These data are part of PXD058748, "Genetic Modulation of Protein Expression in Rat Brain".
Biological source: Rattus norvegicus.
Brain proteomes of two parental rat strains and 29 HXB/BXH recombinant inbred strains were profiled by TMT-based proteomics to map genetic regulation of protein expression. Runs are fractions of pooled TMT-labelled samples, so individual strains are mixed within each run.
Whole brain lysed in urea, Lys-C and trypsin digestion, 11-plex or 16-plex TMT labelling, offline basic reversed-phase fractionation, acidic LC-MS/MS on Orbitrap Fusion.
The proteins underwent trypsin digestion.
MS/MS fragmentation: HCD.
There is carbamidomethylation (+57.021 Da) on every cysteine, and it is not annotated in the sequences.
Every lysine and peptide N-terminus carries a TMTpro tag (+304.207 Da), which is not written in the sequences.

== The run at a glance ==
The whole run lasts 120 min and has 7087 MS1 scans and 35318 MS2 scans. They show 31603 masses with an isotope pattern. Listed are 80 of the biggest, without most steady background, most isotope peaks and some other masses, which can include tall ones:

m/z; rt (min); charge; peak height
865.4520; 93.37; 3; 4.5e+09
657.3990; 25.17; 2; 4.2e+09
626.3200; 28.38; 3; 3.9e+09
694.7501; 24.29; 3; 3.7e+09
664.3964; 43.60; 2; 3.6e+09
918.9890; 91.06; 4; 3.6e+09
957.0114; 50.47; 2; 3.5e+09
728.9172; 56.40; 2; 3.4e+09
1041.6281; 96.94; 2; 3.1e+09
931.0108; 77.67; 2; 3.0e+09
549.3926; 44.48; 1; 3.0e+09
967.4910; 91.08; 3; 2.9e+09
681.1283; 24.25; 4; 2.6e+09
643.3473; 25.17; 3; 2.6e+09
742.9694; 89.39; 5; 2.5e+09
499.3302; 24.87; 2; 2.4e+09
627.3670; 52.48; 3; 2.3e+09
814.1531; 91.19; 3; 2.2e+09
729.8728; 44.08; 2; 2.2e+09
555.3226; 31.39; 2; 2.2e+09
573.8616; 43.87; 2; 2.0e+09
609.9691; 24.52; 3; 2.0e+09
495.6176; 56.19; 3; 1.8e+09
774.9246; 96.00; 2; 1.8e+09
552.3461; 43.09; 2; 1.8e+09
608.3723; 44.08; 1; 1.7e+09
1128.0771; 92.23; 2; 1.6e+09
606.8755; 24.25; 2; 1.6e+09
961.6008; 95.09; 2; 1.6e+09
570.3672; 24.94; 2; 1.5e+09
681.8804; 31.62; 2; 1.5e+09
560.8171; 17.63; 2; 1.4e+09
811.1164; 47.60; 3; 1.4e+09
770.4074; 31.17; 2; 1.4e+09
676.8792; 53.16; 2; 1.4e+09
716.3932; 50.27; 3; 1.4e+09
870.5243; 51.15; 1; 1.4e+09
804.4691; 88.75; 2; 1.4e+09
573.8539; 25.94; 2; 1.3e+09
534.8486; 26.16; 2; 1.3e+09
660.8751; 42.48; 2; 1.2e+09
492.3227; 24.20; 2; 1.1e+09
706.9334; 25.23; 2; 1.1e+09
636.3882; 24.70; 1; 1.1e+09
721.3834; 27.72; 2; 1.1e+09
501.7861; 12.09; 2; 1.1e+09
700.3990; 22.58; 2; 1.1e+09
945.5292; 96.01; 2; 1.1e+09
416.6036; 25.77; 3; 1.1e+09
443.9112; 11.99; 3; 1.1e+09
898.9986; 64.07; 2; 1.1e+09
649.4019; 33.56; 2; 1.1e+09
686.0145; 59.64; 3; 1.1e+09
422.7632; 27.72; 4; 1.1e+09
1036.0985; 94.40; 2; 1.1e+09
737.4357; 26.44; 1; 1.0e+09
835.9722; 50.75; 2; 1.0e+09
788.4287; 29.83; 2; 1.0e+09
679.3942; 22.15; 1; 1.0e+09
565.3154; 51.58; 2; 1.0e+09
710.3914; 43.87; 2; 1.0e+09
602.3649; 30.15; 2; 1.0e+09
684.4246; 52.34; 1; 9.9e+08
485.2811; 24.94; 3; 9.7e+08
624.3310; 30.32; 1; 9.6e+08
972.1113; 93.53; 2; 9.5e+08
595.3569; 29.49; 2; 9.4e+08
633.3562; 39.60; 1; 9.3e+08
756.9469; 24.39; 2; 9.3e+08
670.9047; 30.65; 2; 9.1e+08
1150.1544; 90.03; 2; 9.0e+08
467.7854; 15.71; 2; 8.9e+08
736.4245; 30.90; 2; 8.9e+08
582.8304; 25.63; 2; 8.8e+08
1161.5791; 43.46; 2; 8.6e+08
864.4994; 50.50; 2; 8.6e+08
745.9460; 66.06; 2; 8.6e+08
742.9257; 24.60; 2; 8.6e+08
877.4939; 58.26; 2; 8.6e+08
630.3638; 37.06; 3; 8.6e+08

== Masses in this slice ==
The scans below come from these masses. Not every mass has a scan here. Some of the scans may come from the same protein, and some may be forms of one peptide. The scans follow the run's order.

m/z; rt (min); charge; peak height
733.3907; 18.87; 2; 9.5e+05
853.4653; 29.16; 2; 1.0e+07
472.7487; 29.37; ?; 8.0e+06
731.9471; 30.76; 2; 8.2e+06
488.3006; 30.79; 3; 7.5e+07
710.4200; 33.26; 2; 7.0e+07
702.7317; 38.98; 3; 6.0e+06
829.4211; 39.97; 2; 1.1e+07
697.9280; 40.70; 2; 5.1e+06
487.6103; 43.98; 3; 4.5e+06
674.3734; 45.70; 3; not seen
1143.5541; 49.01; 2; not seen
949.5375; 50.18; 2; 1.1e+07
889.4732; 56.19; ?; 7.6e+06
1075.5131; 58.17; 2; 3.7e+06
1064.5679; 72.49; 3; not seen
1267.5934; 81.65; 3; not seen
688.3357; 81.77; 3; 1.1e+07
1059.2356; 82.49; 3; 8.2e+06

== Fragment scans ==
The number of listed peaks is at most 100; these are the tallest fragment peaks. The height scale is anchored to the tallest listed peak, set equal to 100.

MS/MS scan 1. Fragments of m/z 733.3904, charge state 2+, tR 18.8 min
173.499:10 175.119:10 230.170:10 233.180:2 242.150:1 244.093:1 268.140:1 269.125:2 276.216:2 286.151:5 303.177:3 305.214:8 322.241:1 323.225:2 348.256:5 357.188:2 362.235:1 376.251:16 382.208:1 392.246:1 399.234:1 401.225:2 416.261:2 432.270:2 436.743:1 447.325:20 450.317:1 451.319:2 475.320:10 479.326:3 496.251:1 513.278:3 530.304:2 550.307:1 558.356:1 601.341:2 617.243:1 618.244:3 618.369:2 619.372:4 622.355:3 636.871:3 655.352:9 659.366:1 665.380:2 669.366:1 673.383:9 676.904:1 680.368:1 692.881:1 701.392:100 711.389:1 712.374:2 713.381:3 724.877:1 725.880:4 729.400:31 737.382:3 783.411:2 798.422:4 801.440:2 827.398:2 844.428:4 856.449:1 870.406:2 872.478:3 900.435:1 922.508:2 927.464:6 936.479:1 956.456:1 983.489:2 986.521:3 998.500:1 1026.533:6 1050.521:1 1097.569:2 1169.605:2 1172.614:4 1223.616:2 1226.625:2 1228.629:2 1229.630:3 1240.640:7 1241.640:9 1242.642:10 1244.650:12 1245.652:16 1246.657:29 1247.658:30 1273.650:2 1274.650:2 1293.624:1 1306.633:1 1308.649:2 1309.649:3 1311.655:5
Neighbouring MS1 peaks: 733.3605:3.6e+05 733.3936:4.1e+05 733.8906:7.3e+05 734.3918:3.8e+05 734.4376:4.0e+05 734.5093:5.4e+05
Annotation:
175.119,y1 +R
303.177,y2 +Q
416.261,y3 +L
530.304,y4 +N
601.341,y5 +A
729.400,y6 +Q
844.428,y7 +D
376.251,b1 +A
475.320,b2 +V
622.355,b3 +M[Oxidation]
737.382,b4 +D
936.479,b6 +QA
1050.521,b7 +N
286.151,y2-NH3
399.234,y3-NH3
513.278,y4-NH3
712.374,y6-NH3
827.398,y7-NH3
927.464,y8-CH4SO
1026.533,y9-CH4SO
558.356,b3-CH4SO
673.383,b4-CH4SO
801.440,b5-CH4SO
872.478,b6-CH4SO
986.521,b7-CH4SO
1273.650,b9-H2O
348.256,a1
447.325,a2
701.392,precursor-CH4SO++
724.877,precursor-NH3++
305.214,tag ion
1274.650,b9-H2O isotope
Top candidate: AVM[Oxidation]DQANLQR
Reliability: 0.99

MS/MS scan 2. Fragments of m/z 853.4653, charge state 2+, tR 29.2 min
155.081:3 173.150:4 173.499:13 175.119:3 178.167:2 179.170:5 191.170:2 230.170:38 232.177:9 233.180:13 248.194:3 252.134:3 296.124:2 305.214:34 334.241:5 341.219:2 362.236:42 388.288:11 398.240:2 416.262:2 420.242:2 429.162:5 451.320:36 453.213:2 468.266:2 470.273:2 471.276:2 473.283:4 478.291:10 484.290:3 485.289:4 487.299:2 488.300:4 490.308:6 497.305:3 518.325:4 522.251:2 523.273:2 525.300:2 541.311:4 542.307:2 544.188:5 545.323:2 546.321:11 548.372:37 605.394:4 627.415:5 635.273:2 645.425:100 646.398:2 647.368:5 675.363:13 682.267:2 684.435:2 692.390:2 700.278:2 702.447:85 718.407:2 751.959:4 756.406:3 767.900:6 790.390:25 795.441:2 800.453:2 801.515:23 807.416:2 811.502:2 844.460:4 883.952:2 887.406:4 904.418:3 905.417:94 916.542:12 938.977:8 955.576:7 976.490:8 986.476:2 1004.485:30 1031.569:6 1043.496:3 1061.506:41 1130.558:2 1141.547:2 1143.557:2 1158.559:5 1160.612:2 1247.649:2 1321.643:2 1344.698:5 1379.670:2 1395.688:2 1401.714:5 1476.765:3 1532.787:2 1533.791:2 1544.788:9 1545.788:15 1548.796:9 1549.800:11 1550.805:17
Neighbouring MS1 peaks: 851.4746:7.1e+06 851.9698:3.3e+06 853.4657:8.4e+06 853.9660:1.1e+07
Annotation:
451.320,y1 +K
548.372,y2 +P
645.425,y3 +P
702.447,y4 +G
801.515,y5 +V
916.542,y6 +D
1031.569,y7 +D
1160.612,y8 +E
1247.649,y9 +S
1344.698,y10 +P
362.236,b1 +G
546.321,b3 +PS
675.363,b4 +E
790.390,b5 +D
905.417,b6 +D
1004.485,b7 +V
1061.506,b8 +G
1158.559,b9 +P
627.415,y3-H2O
684.435,y4-H2O
887.406,b6-H2O
986.476,b7-H2O
1043.496,b8-H2O
334.241,a1
518.325,a3
647.368,a4
976.490,a7
1130.558,a9
844.460,precursor-H2O++
155.081,int. GP
252.134,int. GPP
429.162,int. PSED
544.188,int. PSEDD
305.214,tag ion
Top candidate: GPSEDDVGPPK
Reliability: 0.99

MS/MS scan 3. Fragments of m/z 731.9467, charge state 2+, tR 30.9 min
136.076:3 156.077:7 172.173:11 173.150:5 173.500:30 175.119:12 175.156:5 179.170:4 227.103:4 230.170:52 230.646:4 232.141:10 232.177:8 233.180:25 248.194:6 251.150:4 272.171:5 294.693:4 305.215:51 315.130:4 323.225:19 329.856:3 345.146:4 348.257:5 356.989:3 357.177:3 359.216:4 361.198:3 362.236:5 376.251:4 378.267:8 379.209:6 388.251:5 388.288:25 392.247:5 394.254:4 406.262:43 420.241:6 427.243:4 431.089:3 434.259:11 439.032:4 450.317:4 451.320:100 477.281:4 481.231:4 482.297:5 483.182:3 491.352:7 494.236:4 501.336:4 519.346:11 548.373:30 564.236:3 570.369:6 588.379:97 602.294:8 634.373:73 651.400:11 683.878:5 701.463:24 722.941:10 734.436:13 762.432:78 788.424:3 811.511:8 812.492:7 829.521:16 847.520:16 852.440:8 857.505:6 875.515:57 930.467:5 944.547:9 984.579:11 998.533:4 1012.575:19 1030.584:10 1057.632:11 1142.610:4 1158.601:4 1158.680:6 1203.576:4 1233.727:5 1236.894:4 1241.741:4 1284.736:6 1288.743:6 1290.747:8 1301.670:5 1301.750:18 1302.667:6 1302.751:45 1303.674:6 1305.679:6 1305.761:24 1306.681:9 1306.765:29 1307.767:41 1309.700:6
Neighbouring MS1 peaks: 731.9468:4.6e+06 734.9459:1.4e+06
Annotation:
451.320,y1 +K
588.379,y2 +H
701.463,y3 +I
829.521,y4 +Q
944.547,y5 +D
1057.632,y6 +I
406.262,b1 +T
519.346,b2 +I
634.373,b3 +D
762.432,b4 +Q
875.515,b5 +I
1012.575,b6 +H
570.369,y2-H2O
811.511,y4-H2O
812.492,y4-NH3
501.336,b2-H2O
857.505,b5-H2O
378.267,a1
491.352,a2
734.436,a4
847.520,a5
984.579,a6
722.941,precursor-H2O++
251.150,int. IH
357.177,int. IDQ
379.209,int. QIH
494.236,int. DQIH
305.215,tag ion
Top candidate: TIDQIHK
Reliability: 0.98

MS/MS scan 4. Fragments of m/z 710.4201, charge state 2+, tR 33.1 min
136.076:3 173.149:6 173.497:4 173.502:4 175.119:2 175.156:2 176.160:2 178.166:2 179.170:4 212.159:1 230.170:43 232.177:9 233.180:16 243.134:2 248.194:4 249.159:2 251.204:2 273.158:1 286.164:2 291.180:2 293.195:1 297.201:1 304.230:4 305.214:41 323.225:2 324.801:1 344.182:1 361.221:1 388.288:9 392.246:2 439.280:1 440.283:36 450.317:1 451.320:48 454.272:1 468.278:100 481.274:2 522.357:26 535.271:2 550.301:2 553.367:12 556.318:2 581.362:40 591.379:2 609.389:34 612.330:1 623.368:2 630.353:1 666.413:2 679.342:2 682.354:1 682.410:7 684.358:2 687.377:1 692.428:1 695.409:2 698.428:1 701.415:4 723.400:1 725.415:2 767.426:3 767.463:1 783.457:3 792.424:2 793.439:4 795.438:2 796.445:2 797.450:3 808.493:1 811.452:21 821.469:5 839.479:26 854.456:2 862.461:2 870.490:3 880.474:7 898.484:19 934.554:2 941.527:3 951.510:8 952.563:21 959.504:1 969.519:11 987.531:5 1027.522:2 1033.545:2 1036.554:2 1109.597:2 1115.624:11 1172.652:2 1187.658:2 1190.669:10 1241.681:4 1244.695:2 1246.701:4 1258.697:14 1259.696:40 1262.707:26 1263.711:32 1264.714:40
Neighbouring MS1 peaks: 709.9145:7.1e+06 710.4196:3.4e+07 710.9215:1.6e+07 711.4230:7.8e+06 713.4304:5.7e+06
Annotation:
451.320,y1 +K
522.357,y2 +A
609.389,y3 +S
839.479,y5 +ET
952.563,y6 +I
468.278,b1 +Y
581.362,b2 +I
811.452,b4 +ET
898.484,b5 +S
969.519,b6 +A
591.379,y3-H2O
692.428,y4-H2O
821.469,y5-H2O
934.554,y6-H2O
793.439,b4-H2O
880.474,b5-H2O
951.510,b6-H2O
440.283,a1
553.367,a2
682.410,a3
783.457,a4
870.490,a5
941.527,a6
701.415,precursor-H2O++
243.134,int. IE
344.182,int. IET
136.076,imm. Y
305.214,tag ion
Top candidate: YIETSAK
Reliability: 0.45
Runners-up: YLETSAK (prob. 0.45)
Leucine and isoleucine cannot be told apart here.

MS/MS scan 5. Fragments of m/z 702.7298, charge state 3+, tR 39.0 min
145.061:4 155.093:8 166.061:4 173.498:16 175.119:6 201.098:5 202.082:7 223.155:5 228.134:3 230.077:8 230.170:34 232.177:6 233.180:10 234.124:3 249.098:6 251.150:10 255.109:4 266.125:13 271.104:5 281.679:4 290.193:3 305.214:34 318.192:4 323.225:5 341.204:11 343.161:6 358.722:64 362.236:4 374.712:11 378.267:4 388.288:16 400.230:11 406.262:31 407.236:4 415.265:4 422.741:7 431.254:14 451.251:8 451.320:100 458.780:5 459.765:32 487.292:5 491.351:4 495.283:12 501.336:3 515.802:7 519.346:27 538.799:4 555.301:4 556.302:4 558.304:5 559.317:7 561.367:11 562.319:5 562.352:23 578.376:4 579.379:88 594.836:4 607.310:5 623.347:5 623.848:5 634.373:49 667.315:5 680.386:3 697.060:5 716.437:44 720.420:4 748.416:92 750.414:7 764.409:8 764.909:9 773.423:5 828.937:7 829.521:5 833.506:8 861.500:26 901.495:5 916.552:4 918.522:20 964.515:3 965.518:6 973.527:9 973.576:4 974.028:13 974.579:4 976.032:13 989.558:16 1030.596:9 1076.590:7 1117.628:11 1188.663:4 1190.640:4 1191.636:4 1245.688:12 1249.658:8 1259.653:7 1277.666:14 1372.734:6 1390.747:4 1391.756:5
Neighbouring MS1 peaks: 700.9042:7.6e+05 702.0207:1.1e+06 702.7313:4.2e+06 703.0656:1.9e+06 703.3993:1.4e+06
Annotation:
451.320,y1 +K
579.379,y2 +Q
290.193,y2++
716.437,y3 +H
358.722,y3++
829.521,y4 +L
415.265,y4++
916.552,y5 +S
458.780,y5++
973.576,y6 +G
487.292,y6++
1030.596,y7 +G
515.802,y7++
1117.628,y8 +S
559.317,y8++
1188.663,y9 +A
594.836,y9++
1245.688,y10 +G
623.347,y10++
406.262,b1 +T
519.346,b2 +I
634.373,b3 +D
748.416,b4 +N
861.500,b5 +L
918.522,b6 +G
989.558,b7 +A
1076.590,b8 +S
1190.640,b10 +GG
1277.666,b11 +S
1390.747,b12 +L
764.409,b13++ +H
561.367,y2-H2O
562.352,y2-NH3
281.679,y2-NH3++
501.336,b2-H2O
901.495,b6-NH3
1259.653,b11-H2O
1372.734,b12-H2O
378.267,a1
491.351,a2
720.420,a4
833.506,a5
697.060,precursor-NH3+++
145.061,int. SG
202.082,int. SGG
223.155,int. LH-CO
228.134,int. NL
230.077,int. DN
251.150,int. LH
266.125,int. HQ
343.161,int. IDN
305.214,tag ion
623.848,y10++ isotope
764.909,b13++ isotope
974.579,y6 isotope
1191.636,b10 isotope
1391.756,b12 isotope
Top candidate: TIDNLGASGGSLHQK
Reliability: 0.99

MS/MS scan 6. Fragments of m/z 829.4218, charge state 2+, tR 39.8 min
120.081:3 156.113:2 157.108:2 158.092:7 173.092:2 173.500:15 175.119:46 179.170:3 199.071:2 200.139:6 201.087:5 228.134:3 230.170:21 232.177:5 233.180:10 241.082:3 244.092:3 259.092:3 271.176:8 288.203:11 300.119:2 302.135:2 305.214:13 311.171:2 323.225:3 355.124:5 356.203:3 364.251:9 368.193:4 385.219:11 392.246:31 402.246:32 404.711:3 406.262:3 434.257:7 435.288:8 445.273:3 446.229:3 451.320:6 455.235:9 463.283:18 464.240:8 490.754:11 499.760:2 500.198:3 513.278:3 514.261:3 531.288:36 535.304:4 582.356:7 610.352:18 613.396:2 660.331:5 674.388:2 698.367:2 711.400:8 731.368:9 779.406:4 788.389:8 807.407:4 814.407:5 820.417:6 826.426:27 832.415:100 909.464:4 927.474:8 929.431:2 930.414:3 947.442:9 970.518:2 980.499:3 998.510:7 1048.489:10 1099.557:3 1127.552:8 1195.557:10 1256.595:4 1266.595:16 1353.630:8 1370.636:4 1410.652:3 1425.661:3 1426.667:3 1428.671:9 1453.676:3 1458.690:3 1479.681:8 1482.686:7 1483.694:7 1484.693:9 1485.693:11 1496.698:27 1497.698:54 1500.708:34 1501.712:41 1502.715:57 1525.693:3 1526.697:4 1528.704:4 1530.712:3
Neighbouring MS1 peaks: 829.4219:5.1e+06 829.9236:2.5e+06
Annotation:
175.119,y1 +R
288.203,y2 +I
402.246,y3 +N
531.288,y4 +E
660.331,y5 +E
731.368,y6 +A
832.415,y7 +T
947.442,y8 +D
1048.489,y9 +T
1195.557,y10 +F
1266.595,y11 +A
392.246,b1 +S
463.283,b2 +A
610.352,b3 +F
711.400,b4 +T
826.426,b5 +D
927.474,b6 +T
998.510,b7 +A
1127.552,b8 +E
1256.595,b9 +E
1370.636,b10 +N
157.108,y1-H2O
158.092,y1-NH3
271.176,y2-NH3
385.219,y3-NH3
513.278,y4-H2O
514.261,y4-NH3
814.407,y7-H2O
929.431,y8-H2O
930.414,y8-NH3
445.273,b2-H2O
909.464,b6-H2O
980.499,b7-H2O
364.251,a1
435.288,a2
582.356,a3
970.518,a7
1099.557,a8
820.417,precursor-H2O++
173.092,int. TA
200.139,int. NI-CO
201.087,int. AE
228.134,int. NI
241.082,int. EE-H2O
244.092,int. EN
259.092,int. EE
302.135,int. TAE
120.081,imm. F
305.214,tag ion
Top candidate: SAFTDTAEENIR
Reliability: 0.99

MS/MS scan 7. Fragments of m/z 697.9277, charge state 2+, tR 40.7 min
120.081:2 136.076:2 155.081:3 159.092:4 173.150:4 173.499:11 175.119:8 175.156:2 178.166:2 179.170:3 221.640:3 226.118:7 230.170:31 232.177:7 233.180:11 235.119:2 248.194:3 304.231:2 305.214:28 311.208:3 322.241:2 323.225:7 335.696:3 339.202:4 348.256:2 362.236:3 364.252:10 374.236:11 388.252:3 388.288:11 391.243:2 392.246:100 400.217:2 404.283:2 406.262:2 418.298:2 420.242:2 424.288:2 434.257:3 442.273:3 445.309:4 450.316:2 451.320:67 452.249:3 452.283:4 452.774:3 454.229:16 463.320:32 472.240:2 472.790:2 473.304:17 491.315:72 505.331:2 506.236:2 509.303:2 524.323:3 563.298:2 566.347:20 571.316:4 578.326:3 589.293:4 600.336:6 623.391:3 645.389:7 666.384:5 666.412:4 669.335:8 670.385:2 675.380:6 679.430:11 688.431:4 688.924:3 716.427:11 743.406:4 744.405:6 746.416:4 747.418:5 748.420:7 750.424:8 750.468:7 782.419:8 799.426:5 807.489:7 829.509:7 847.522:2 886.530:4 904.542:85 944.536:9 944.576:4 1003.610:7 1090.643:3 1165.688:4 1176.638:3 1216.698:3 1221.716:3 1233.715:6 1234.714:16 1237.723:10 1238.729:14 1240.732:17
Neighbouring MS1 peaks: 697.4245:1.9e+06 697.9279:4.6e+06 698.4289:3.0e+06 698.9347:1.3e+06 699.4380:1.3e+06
Annotation:
451.320,y1 +K
566.347,y2 +D
679.430,y3 +L
750.468,y4 +A
807.489,y5 +G
904.542,y6 +P
452.774,y6++
1003.610,y7 +V
392.246,b1 +S
491.315,b2 +V
645.389,b4 +PG
716.427,b5 +A
829.509,b6 +L
944.536,b7 +D
886.530,y6-H2O
473.304,b2-H2O
364.252,a1
463.320,a2
688.431,a5
688.924,precursor-H2O++
155.081,int. PG
226.118,int. PGA
339.202,int. PGAL
454.229,int. PGALD
305.214,tag ion
Top candidate: SVPGALDK
Reliability: 0.99

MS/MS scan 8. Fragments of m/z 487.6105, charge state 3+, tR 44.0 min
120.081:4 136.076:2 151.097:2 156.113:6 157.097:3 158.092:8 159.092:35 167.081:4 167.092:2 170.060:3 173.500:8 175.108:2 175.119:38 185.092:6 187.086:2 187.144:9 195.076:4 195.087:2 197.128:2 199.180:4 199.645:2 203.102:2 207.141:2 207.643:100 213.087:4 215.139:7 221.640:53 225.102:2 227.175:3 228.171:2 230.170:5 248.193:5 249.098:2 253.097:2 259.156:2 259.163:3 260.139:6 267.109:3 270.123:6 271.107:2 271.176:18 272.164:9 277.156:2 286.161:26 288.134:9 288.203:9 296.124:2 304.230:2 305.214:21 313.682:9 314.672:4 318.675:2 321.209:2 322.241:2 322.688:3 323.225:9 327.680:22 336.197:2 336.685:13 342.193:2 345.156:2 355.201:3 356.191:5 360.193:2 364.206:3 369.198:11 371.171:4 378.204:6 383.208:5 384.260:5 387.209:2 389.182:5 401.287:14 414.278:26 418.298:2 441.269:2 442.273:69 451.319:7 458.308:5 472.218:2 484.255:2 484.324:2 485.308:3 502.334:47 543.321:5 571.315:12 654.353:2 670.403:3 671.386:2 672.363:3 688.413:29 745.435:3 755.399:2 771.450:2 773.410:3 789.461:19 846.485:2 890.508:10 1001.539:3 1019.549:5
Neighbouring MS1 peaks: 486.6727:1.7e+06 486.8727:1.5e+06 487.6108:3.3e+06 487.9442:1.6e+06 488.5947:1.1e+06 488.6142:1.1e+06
Annotation:
175.119,y1 +R
288.203,y2 +L
401.287,y3 +I
502.334,y4 +T
688.413,y5 +W
789.461,y6 +T
890.508,y7 +T
1019.549,y8 +E
442.273,b1 +H
221.640,b1++
571.315,b2 +E
286.161,b2++
672.363,b3 +T
336.685,b3++
773.410,b4 +T
387.209,b4++
158.092,y1-NH3
271.176,y2-NH3
384.260,y3-NH3
484.324,y4-H2O
485.308,y4-NH3
670.403,y5-H2O
671.386,y5-NH3
336.197,y5-NH3++
771.450,y6-H2O
1001.539,y8-H2O
277.156,b2-H2O++
654.353,b3-H2O
327.680,b3-H2O++
755.399,b4-H2O
378.204,b4-H2O++
414.278,a1
543.321,a2
175.108,int. TT-CO
185.092,int. TT-H2O
187.144,int. TI-CO
197.128,int. TI-H2O
199.180,int. IL-CO
203.102,int. TT
215.139,int. TI
227.175,int. IL
260.139,int. TW-CO
270.123,int. TW-H2O
288.134,int. TW
371.171,int. TTW-H2O
389.182,int. TTW
159.092,imm. W
305.214,tag ion
Top candidate: HETTWTILR
Reliability: 0.99

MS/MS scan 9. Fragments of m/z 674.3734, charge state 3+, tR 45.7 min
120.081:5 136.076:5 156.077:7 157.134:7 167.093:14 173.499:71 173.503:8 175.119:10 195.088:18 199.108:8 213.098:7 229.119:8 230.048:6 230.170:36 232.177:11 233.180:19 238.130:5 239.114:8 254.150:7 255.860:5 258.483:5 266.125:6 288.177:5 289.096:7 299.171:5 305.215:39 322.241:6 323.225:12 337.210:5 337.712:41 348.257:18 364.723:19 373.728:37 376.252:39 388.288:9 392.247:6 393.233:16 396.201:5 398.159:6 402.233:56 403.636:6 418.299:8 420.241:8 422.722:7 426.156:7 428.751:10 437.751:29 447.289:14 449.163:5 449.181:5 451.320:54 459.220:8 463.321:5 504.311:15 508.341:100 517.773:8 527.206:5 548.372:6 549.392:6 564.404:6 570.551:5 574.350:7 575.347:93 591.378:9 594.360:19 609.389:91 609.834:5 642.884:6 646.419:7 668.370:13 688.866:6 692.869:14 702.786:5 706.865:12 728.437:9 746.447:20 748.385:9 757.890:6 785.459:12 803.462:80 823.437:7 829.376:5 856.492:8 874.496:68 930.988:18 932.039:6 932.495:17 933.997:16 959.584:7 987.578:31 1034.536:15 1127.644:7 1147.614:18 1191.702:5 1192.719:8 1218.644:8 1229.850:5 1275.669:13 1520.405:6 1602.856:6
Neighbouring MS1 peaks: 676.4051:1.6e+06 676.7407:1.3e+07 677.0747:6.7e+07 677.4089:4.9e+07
Annotation:
451.320,y1 +K
508.341,y2 +G
609.389,y3 +T
746.447,y4 +H
373.728,y4++
1034.536,y7 +CAG
517.773,y7++
609.834,y9++ +AL
823.437,y14++
376.252,b1 +A
447.289,b2 +A
504.311,b3 +G
575.347,b4 +A
803.462,b6 +VE
874.496,b7 +A
987.578,b8 +L
1147.614,b9 +C
1218.644,b10 +A
1275.669,b11 +G
706.865,b12++ +H
591.378,y3-H2O
728.437,y4-H2O
364.723,y4-H2O++
393.233,y5-H2O++
428.751,y6-H2O++
856.492,b7-H2O
748.385,b13-H2O++
348.257,a1
959.584,a8
668.370,precursor-H2O+++
167.093,int. GH-CO
195.088,int. GH
229.119,int. VE
239.114,int. HT
266.125,int. AGH
289.096,int. CAG
299.171,int. AGAV
426.156,int. CAGH
305.215,tag ion
Top candidate: AAGAVEALCAGHTGK
Reliability: 0.99

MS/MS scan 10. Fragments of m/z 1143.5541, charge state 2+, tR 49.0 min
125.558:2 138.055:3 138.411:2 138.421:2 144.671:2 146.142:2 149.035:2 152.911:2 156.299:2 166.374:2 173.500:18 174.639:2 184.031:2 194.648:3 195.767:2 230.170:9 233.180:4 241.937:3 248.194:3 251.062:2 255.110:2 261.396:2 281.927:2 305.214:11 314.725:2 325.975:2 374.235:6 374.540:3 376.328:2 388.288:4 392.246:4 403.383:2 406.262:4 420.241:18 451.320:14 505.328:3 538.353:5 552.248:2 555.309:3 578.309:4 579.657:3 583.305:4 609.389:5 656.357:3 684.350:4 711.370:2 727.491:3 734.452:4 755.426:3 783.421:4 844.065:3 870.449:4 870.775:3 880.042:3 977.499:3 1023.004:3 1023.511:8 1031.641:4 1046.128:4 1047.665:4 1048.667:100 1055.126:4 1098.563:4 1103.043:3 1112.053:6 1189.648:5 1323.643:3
Annotation:
451.320,y1 +K
538.353,y2 +S
609.389,y3 +A
420.241,b1 +D
583.305,b2 +Y
684.350,b3 +T
783.421,b4 +V
870.449,b5 +S
1098.563,b7 +LD
392.246,a1
555.309,a2
656.357,a3
755.426,a4
305.214,tag ion
Top candidate: DYTVSLDSDM[Oxidation]DDASK
Reliability: 0.99

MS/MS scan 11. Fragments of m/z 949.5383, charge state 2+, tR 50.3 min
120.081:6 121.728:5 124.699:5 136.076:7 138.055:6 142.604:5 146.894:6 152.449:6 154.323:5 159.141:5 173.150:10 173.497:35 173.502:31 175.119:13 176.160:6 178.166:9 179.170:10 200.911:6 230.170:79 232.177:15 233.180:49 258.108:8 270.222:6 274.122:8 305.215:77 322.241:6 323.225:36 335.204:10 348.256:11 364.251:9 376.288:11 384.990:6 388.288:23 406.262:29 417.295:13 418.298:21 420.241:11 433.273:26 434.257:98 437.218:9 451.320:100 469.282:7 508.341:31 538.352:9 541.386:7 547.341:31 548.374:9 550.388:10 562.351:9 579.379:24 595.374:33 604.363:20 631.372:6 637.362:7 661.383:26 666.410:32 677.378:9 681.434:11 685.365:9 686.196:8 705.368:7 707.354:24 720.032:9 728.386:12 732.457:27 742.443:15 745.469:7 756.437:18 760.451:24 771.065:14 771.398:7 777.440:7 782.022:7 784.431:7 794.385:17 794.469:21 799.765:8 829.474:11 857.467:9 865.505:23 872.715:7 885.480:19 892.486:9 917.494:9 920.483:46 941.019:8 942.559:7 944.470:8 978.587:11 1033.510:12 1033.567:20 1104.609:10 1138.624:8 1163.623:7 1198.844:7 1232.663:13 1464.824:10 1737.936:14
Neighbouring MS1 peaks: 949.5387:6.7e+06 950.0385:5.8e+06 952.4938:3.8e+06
Annotation:
451.320,y1 +K
579.379,y2 +Q
666.410,y3 +S
794.469,y4 +Q
865.505,y5 +A
978.587,y6 +I
1138.624,y7 +C
1464.824,y11
434.257,b1 +E
547.341,b2 +I
604.363,b3 +G
661.383,b4 +G
760.451,b5 +V
920.483,b6 +C
1033.567,b7 +I
1104.609,b8 +A
1232.663,b9 +Q
562.351,y2-NH3
777.440,y4-NH3
742.443,b5-H2O
406.262,a1
732.457,a5
892.486,a6
941.019,precursor-NH3++
305.215,tag ion
Top candidate: EIGGVCIAQSQK
Reliability: 0.99

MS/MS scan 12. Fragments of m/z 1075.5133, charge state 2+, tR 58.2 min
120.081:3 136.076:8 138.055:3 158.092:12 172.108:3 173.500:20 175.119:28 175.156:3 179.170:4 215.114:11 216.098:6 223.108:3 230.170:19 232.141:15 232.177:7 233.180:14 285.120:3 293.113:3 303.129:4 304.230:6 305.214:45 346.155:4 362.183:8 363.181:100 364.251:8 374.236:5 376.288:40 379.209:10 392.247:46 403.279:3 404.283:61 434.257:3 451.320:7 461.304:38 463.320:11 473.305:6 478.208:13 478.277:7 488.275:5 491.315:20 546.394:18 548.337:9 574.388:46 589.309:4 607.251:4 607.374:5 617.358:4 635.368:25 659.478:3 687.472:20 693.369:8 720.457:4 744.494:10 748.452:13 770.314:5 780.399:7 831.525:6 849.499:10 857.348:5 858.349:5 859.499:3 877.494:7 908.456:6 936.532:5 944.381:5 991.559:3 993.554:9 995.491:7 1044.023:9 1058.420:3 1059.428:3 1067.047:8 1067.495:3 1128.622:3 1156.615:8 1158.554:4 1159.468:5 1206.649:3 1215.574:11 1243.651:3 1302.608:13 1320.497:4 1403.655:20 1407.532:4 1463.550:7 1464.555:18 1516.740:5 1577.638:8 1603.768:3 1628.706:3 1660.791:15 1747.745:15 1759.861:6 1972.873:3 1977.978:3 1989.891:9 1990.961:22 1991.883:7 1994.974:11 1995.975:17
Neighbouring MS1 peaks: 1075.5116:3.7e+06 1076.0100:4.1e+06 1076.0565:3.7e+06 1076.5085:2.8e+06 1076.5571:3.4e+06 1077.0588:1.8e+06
Annotation:
175.119,y1 +R
232.141,y2 +G
363.181,y3 +M
478.208,y4 +D
607.251,y5 +E
770.314,y6 +Y
857.348,y7 +S
944.381,y8 +S
1058.420,y9 +N
1159.468,y10 +T
1463.550,y13 +GSC
404.283,b1 +V
461.304,b2 +G
574.388,b3 +L
687.472,b4 +I
744.494,b5 +G
831.525,b6 +S
991.559,b7 +C
1206.649,b9 +TN
158.092,y1-NH3
215.114,y2-NH3
346.155,y3-NH3
376.288,a1
546.394,a3
659.478,a4
216.098,int. TN
285.120,int. TNS-H2O
293.113,int. YE
303.129,int. TNS
136.076,imm. Y
305.214,tag ion
1059.428,y9 isotope
Top candidate: VGLIGSCTNSSYEDMGR
Reliability: 0.99

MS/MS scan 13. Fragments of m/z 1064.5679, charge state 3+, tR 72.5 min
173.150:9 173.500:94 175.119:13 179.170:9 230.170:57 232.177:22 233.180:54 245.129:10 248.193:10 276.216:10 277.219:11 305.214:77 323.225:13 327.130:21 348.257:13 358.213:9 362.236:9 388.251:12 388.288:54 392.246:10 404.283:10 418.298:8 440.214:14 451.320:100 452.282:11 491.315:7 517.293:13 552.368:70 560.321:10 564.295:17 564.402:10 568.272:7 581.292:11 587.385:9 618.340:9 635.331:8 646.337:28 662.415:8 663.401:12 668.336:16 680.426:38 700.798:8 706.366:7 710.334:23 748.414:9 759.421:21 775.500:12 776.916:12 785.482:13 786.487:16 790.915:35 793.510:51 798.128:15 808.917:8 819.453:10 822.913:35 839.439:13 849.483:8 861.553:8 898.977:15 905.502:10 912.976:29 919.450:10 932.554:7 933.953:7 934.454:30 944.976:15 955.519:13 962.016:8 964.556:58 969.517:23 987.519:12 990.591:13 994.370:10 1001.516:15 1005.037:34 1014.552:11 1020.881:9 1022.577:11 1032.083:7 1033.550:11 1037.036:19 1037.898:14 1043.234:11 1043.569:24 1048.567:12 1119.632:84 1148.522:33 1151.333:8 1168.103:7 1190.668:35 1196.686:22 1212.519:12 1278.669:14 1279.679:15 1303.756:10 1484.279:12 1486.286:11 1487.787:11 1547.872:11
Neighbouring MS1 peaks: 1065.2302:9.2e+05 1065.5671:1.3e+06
Annotation:
451.320,y1 +K
552.368,y2 +T
680.426,y3 +Q
793.510,y4 +L
1022.577,y6 +ND
1119.632,y7 +P
560.321,y7++
1190.668,y8 +A
1303.756,y9 +L
1547.872,y11 +PF
990.591,y12++ +K
581.292,b2 +M[Oxidation]E
710.334,b3 +E
1212.519,b8
822.913,b9++ +K
944.976,b11++ +PF
1001.516,b12++ +L
1037.036,b13++ +A
662.415,y3-H2O
663.401,y3-NH3
775.500,y4-H2O
388.251,y4-H2O++
517.293,b2-CH4SO
646.337,b3-CH4SO
759.421,b4-CH4SO
919.450,b5-CH4SO
1148.522,b8-CH4SO
1043.234,precursor-CH4SO+++
327.130,int. PND
358.213,int. PFL
440.214,int. PNDL
568.272,int. PNDLQ
305.214,tag ion
1043.569,precursor-CH4SO+++ isotope
Top candidate: M[Oxidation]EEICGGDKPFLAPNDLQTK
Reliability: 0.99

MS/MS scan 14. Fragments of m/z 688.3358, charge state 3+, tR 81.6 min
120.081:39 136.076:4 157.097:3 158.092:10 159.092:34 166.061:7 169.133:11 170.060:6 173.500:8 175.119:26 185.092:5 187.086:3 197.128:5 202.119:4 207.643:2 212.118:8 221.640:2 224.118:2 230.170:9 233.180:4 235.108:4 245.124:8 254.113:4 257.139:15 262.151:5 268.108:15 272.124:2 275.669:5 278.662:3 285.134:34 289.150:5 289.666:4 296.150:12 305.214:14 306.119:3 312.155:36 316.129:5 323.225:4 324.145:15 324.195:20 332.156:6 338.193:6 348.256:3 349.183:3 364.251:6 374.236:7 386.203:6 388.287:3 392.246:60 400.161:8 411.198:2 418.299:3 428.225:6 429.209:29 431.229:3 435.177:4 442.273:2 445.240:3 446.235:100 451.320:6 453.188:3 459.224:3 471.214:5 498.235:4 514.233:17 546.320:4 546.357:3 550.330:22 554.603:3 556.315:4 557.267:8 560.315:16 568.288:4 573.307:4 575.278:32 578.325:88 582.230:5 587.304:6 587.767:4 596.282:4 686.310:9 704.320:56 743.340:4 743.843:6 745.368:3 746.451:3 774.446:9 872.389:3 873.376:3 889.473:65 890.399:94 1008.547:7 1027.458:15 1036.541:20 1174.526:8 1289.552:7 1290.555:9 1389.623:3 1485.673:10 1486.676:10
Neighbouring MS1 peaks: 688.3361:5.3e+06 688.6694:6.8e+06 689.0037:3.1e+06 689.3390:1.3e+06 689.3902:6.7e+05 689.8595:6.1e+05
Annotation:
175.119,y1 +R
262.151,y2 +S
349.183,y3 +S
446.235,y4 +P
575.278,y5 +E
704.320,y6 +E
890.399,y7 +W
1027.458,y8 +H
514.233,y8++
1174.526,y9 +F
587.767,y9++
1289.552,y10 +D
1485.673,y12 +PV
743.340,y12++
392.246,b1 +S
578.325,b2 +W
774.446,b4 +PV
889.473,b5 +D
1036.541,b6 +F
587.304,b7++ +H
158.092,y1-NH3
245.124,y2-NH3
332.156,y3-NH3
428.225,y4-H2O
429.209,y4-NH3
557.267,y5-H2O
686.310,y6-H2O
872.389,y7-H2O
873.376,y7-NH3
560.315,b2-H2O
364.251,a1
550.330,a2
746.451,a4
1008.547,a6
157.097,int. PS-CO
169.133,int. PV-CO
185.092,int. PS
197.128,int. PV
254.113,int. PSS-H2O
257.139,int. FH-CO
272.124,int. PSS
285.134,int. FH
296.150,int. HW-CO
312.155,int. PVD
316.129,int. WE
324.145,int. HW
400.161,int. DFH
435.177,int. HWE-H2O
453.188,int. HWE
459.224,int. PVDF
471.214,int. FHW
498.235,int. WPVD
582.230,int. HWEE
596.282,int. PVDFH
120.081,imm. F
159.092,imm. W
305.214,tag ion
743.843,y12++ isotope
1290.555,y10 isotope
1486.676,y12 isotope
Top candidate: SWPVDFHWEEPSSR
Reliability: 0.99

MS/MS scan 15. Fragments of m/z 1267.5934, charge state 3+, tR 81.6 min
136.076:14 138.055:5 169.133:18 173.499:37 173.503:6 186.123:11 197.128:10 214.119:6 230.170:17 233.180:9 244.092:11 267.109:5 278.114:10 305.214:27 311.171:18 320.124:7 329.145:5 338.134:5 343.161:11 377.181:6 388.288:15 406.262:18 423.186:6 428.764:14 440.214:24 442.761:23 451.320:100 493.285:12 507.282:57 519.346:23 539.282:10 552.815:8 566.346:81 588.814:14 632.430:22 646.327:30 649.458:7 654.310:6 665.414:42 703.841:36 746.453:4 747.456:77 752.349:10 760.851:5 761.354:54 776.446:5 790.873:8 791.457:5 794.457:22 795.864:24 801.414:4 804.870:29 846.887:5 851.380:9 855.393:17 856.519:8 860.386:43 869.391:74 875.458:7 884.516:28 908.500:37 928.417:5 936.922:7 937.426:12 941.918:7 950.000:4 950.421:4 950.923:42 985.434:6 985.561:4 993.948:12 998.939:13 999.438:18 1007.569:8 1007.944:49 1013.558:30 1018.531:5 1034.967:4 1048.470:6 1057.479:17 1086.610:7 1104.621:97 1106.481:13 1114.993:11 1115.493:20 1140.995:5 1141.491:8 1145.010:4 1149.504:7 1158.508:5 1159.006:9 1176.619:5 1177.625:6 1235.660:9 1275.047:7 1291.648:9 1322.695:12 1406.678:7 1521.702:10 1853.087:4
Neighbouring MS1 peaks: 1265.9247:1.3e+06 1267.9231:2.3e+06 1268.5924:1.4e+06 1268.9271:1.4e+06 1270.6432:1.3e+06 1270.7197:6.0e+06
Annotation:
451.320,y1 +K
566.346,y2 +D
665.414,y3 +V
794.457,y4 +E
908.500,y5 +N
1007.569,y6 +V
1104.621,y7 +P
552.815,y7++
1235.660,y8 +M
1322.695,y9 +S
406.262,b1 +T
519.346,b2 +L
632.430,b3 +L
747.456,b4 +D
884.516,b5 +H
442.761,b5++
1013.558,b6 +E
507.282,b6++
1176.619,b7 +Y
588.814,b7++
1291.648,b8 +D
646.327,b8++
1406.678,b9 +D
703.841,b9++
1521.702,b10 +D
761.354,b10++
804.870,b11++ +S
869.391,b12++ +E
950.923,b13++ +Y
1007.944,b14++ +N
1057.479,b15++ +V
1114.993,b16++ +D
1158.508,b17++ +S
776.446,y4-H2O
1086.610,y7-H2O
752.349,b10-H2O++
795.864,b11-H2O++
860.386,b12-H2O++
941.918,b13-H2O++
998.939,b14-H2O++
999.438,b14-NH3++
1048.470,b15-H2O++
1106.481,b16-NH3++
1149.504,b17-H2O++
1275.047,b19-NH3++
856.519,a5
985.561,a6
169.133,int. PV-CO
186.123,int. NV-CO
197.128,int. PV
214.119,int. NV
244.092,int. NE
267.109,int. HE
278.114,int. YN
311.171,int. PVN
320.124,int. SYS-H2O
329.145,int. NVD
338.134,int. SYS
343.161,int. VNE
377.181,int. YNV
440.214,int. PVNE
539.282,int. PVNEV
654.310,int. PVNEVD
136.076,imm. Y
305.214,tag ion
1115.493,b16++ isotope
1159.006,b17++ isotope
1177.625,b7 isotope
Top candidate: TLLDHEYDDDSEYNVDSYSMPVNEVDK
Reliability: 0.99

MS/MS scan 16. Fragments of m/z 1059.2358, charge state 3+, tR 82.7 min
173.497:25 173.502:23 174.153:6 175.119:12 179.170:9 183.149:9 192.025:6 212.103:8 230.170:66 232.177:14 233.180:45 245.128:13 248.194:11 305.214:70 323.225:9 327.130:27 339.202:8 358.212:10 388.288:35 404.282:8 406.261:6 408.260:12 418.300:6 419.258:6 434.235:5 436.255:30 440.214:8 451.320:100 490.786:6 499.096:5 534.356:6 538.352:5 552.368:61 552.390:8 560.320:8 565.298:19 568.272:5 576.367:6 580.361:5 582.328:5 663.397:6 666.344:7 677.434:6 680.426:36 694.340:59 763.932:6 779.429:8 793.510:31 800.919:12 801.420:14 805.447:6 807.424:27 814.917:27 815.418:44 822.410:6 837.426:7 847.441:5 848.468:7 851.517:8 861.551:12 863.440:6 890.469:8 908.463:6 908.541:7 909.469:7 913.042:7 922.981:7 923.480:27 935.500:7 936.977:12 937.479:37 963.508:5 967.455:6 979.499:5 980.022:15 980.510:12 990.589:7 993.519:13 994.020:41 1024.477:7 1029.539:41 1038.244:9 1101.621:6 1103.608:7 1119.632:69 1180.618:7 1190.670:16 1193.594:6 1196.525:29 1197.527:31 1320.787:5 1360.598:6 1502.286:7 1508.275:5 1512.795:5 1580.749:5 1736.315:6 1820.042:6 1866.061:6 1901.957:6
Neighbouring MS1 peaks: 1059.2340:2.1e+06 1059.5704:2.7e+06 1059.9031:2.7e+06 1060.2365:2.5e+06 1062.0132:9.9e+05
Against scan 13, this peptide measures about 16.00 Da lighter. The peaks in common include scan 13's y1, y2, y3, y4, y7, y7++, y8 and y12++. Moved by the same mass, divided by the ion's charge: that scan's b2 to 565.298, b3 to 694.340, b8 to 1196.525, b9++ to 814.917, b11++ to 936.977.
Annotation:
451.320,y1 +K
552.368,y2 +T
680.426,y3 +Q
793.510,y4 +L
908.541,y5 +D
1119.632,y7 +PN
560.320,y7++
1190.670,y8 +A
990.589,y12++
436.255,b1 +M
565.298,b2 +E
694.340,b3 +E
807.424,b4 +I
967.455,b5 +C
1024.477,b6 +G
1196.525,b8 +GD
814.917,b9++ +K
863.440,b10++ +P
936.977,b11++ +F
993.519,b12++ +L
534.356,y2-H2O
663.397,y3-NH3
1101.621,y7-H2O
408.260,a1
666.344,a3
779.429,a4
327.130,int. PND
358.212,int. PFL
440.214,int. PNDL
568.272,int. PNDLQ
677.434,int. KPF
305.214,tag ion
815.418,b9++ isotope
1197.527,b8 isotope
Top candidate: MEEICGGDKPFLAPNDLQTK
Reliability: 0.99

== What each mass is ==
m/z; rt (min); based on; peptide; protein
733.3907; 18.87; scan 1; AVM[Oxidation]DQANLQR; Hspa4l
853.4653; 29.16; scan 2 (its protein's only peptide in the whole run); GPSEDDVGPPK; Ddx21 (rests on one peptide)
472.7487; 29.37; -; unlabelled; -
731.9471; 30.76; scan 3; TIDQIHK; Eif4g1
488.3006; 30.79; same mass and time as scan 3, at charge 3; TIDQIHK; Eif4g1
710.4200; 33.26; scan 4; YIETSAK (I or L uncertain); Hras (or a close relative)
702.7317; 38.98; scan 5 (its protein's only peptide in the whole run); TIDNLGASGGSLHQK; Skic3 (rests on one peptide)
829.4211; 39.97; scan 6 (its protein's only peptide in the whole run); SAFTDTAEENIR; Snx7 (rests on one peptide)
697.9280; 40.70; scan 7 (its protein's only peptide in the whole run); SVPGALDK; Sytl5 (rests on one peptide)
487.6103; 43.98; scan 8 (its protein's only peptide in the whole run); HETTWTILR; Rhot2 (rests on one peptide)
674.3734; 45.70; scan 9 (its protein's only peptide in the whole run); AAGAVEALCAGHTGK; Ppp6r2 (rests on one peptide)
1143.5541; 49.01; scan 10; DYTVSLDSDM[Oxidation]DDASK; Camsap2
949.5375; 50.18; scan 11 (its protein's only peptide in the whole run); EIGGVCIAQSQK; Grm8 (rests on one peptide)
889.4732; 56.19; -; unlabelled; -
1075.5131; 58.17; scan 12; VGLIGSCTNSSYEDMGR; Aco2
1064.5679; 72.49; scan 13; M[Oxidation]EEICGGDKPFLAPNDLQTK; Atl1
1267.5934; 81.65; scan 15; TLLDHEYDDDSEYNVDSYSMPVNEVDK; Clvs2
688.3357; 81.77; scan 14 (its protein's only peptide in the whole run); SWPVDFHWEEPSSR; Abhd16a (rests on one peptide)
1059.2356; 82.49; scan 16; MEEICGGDKPFLAPNDLQTK; Atl1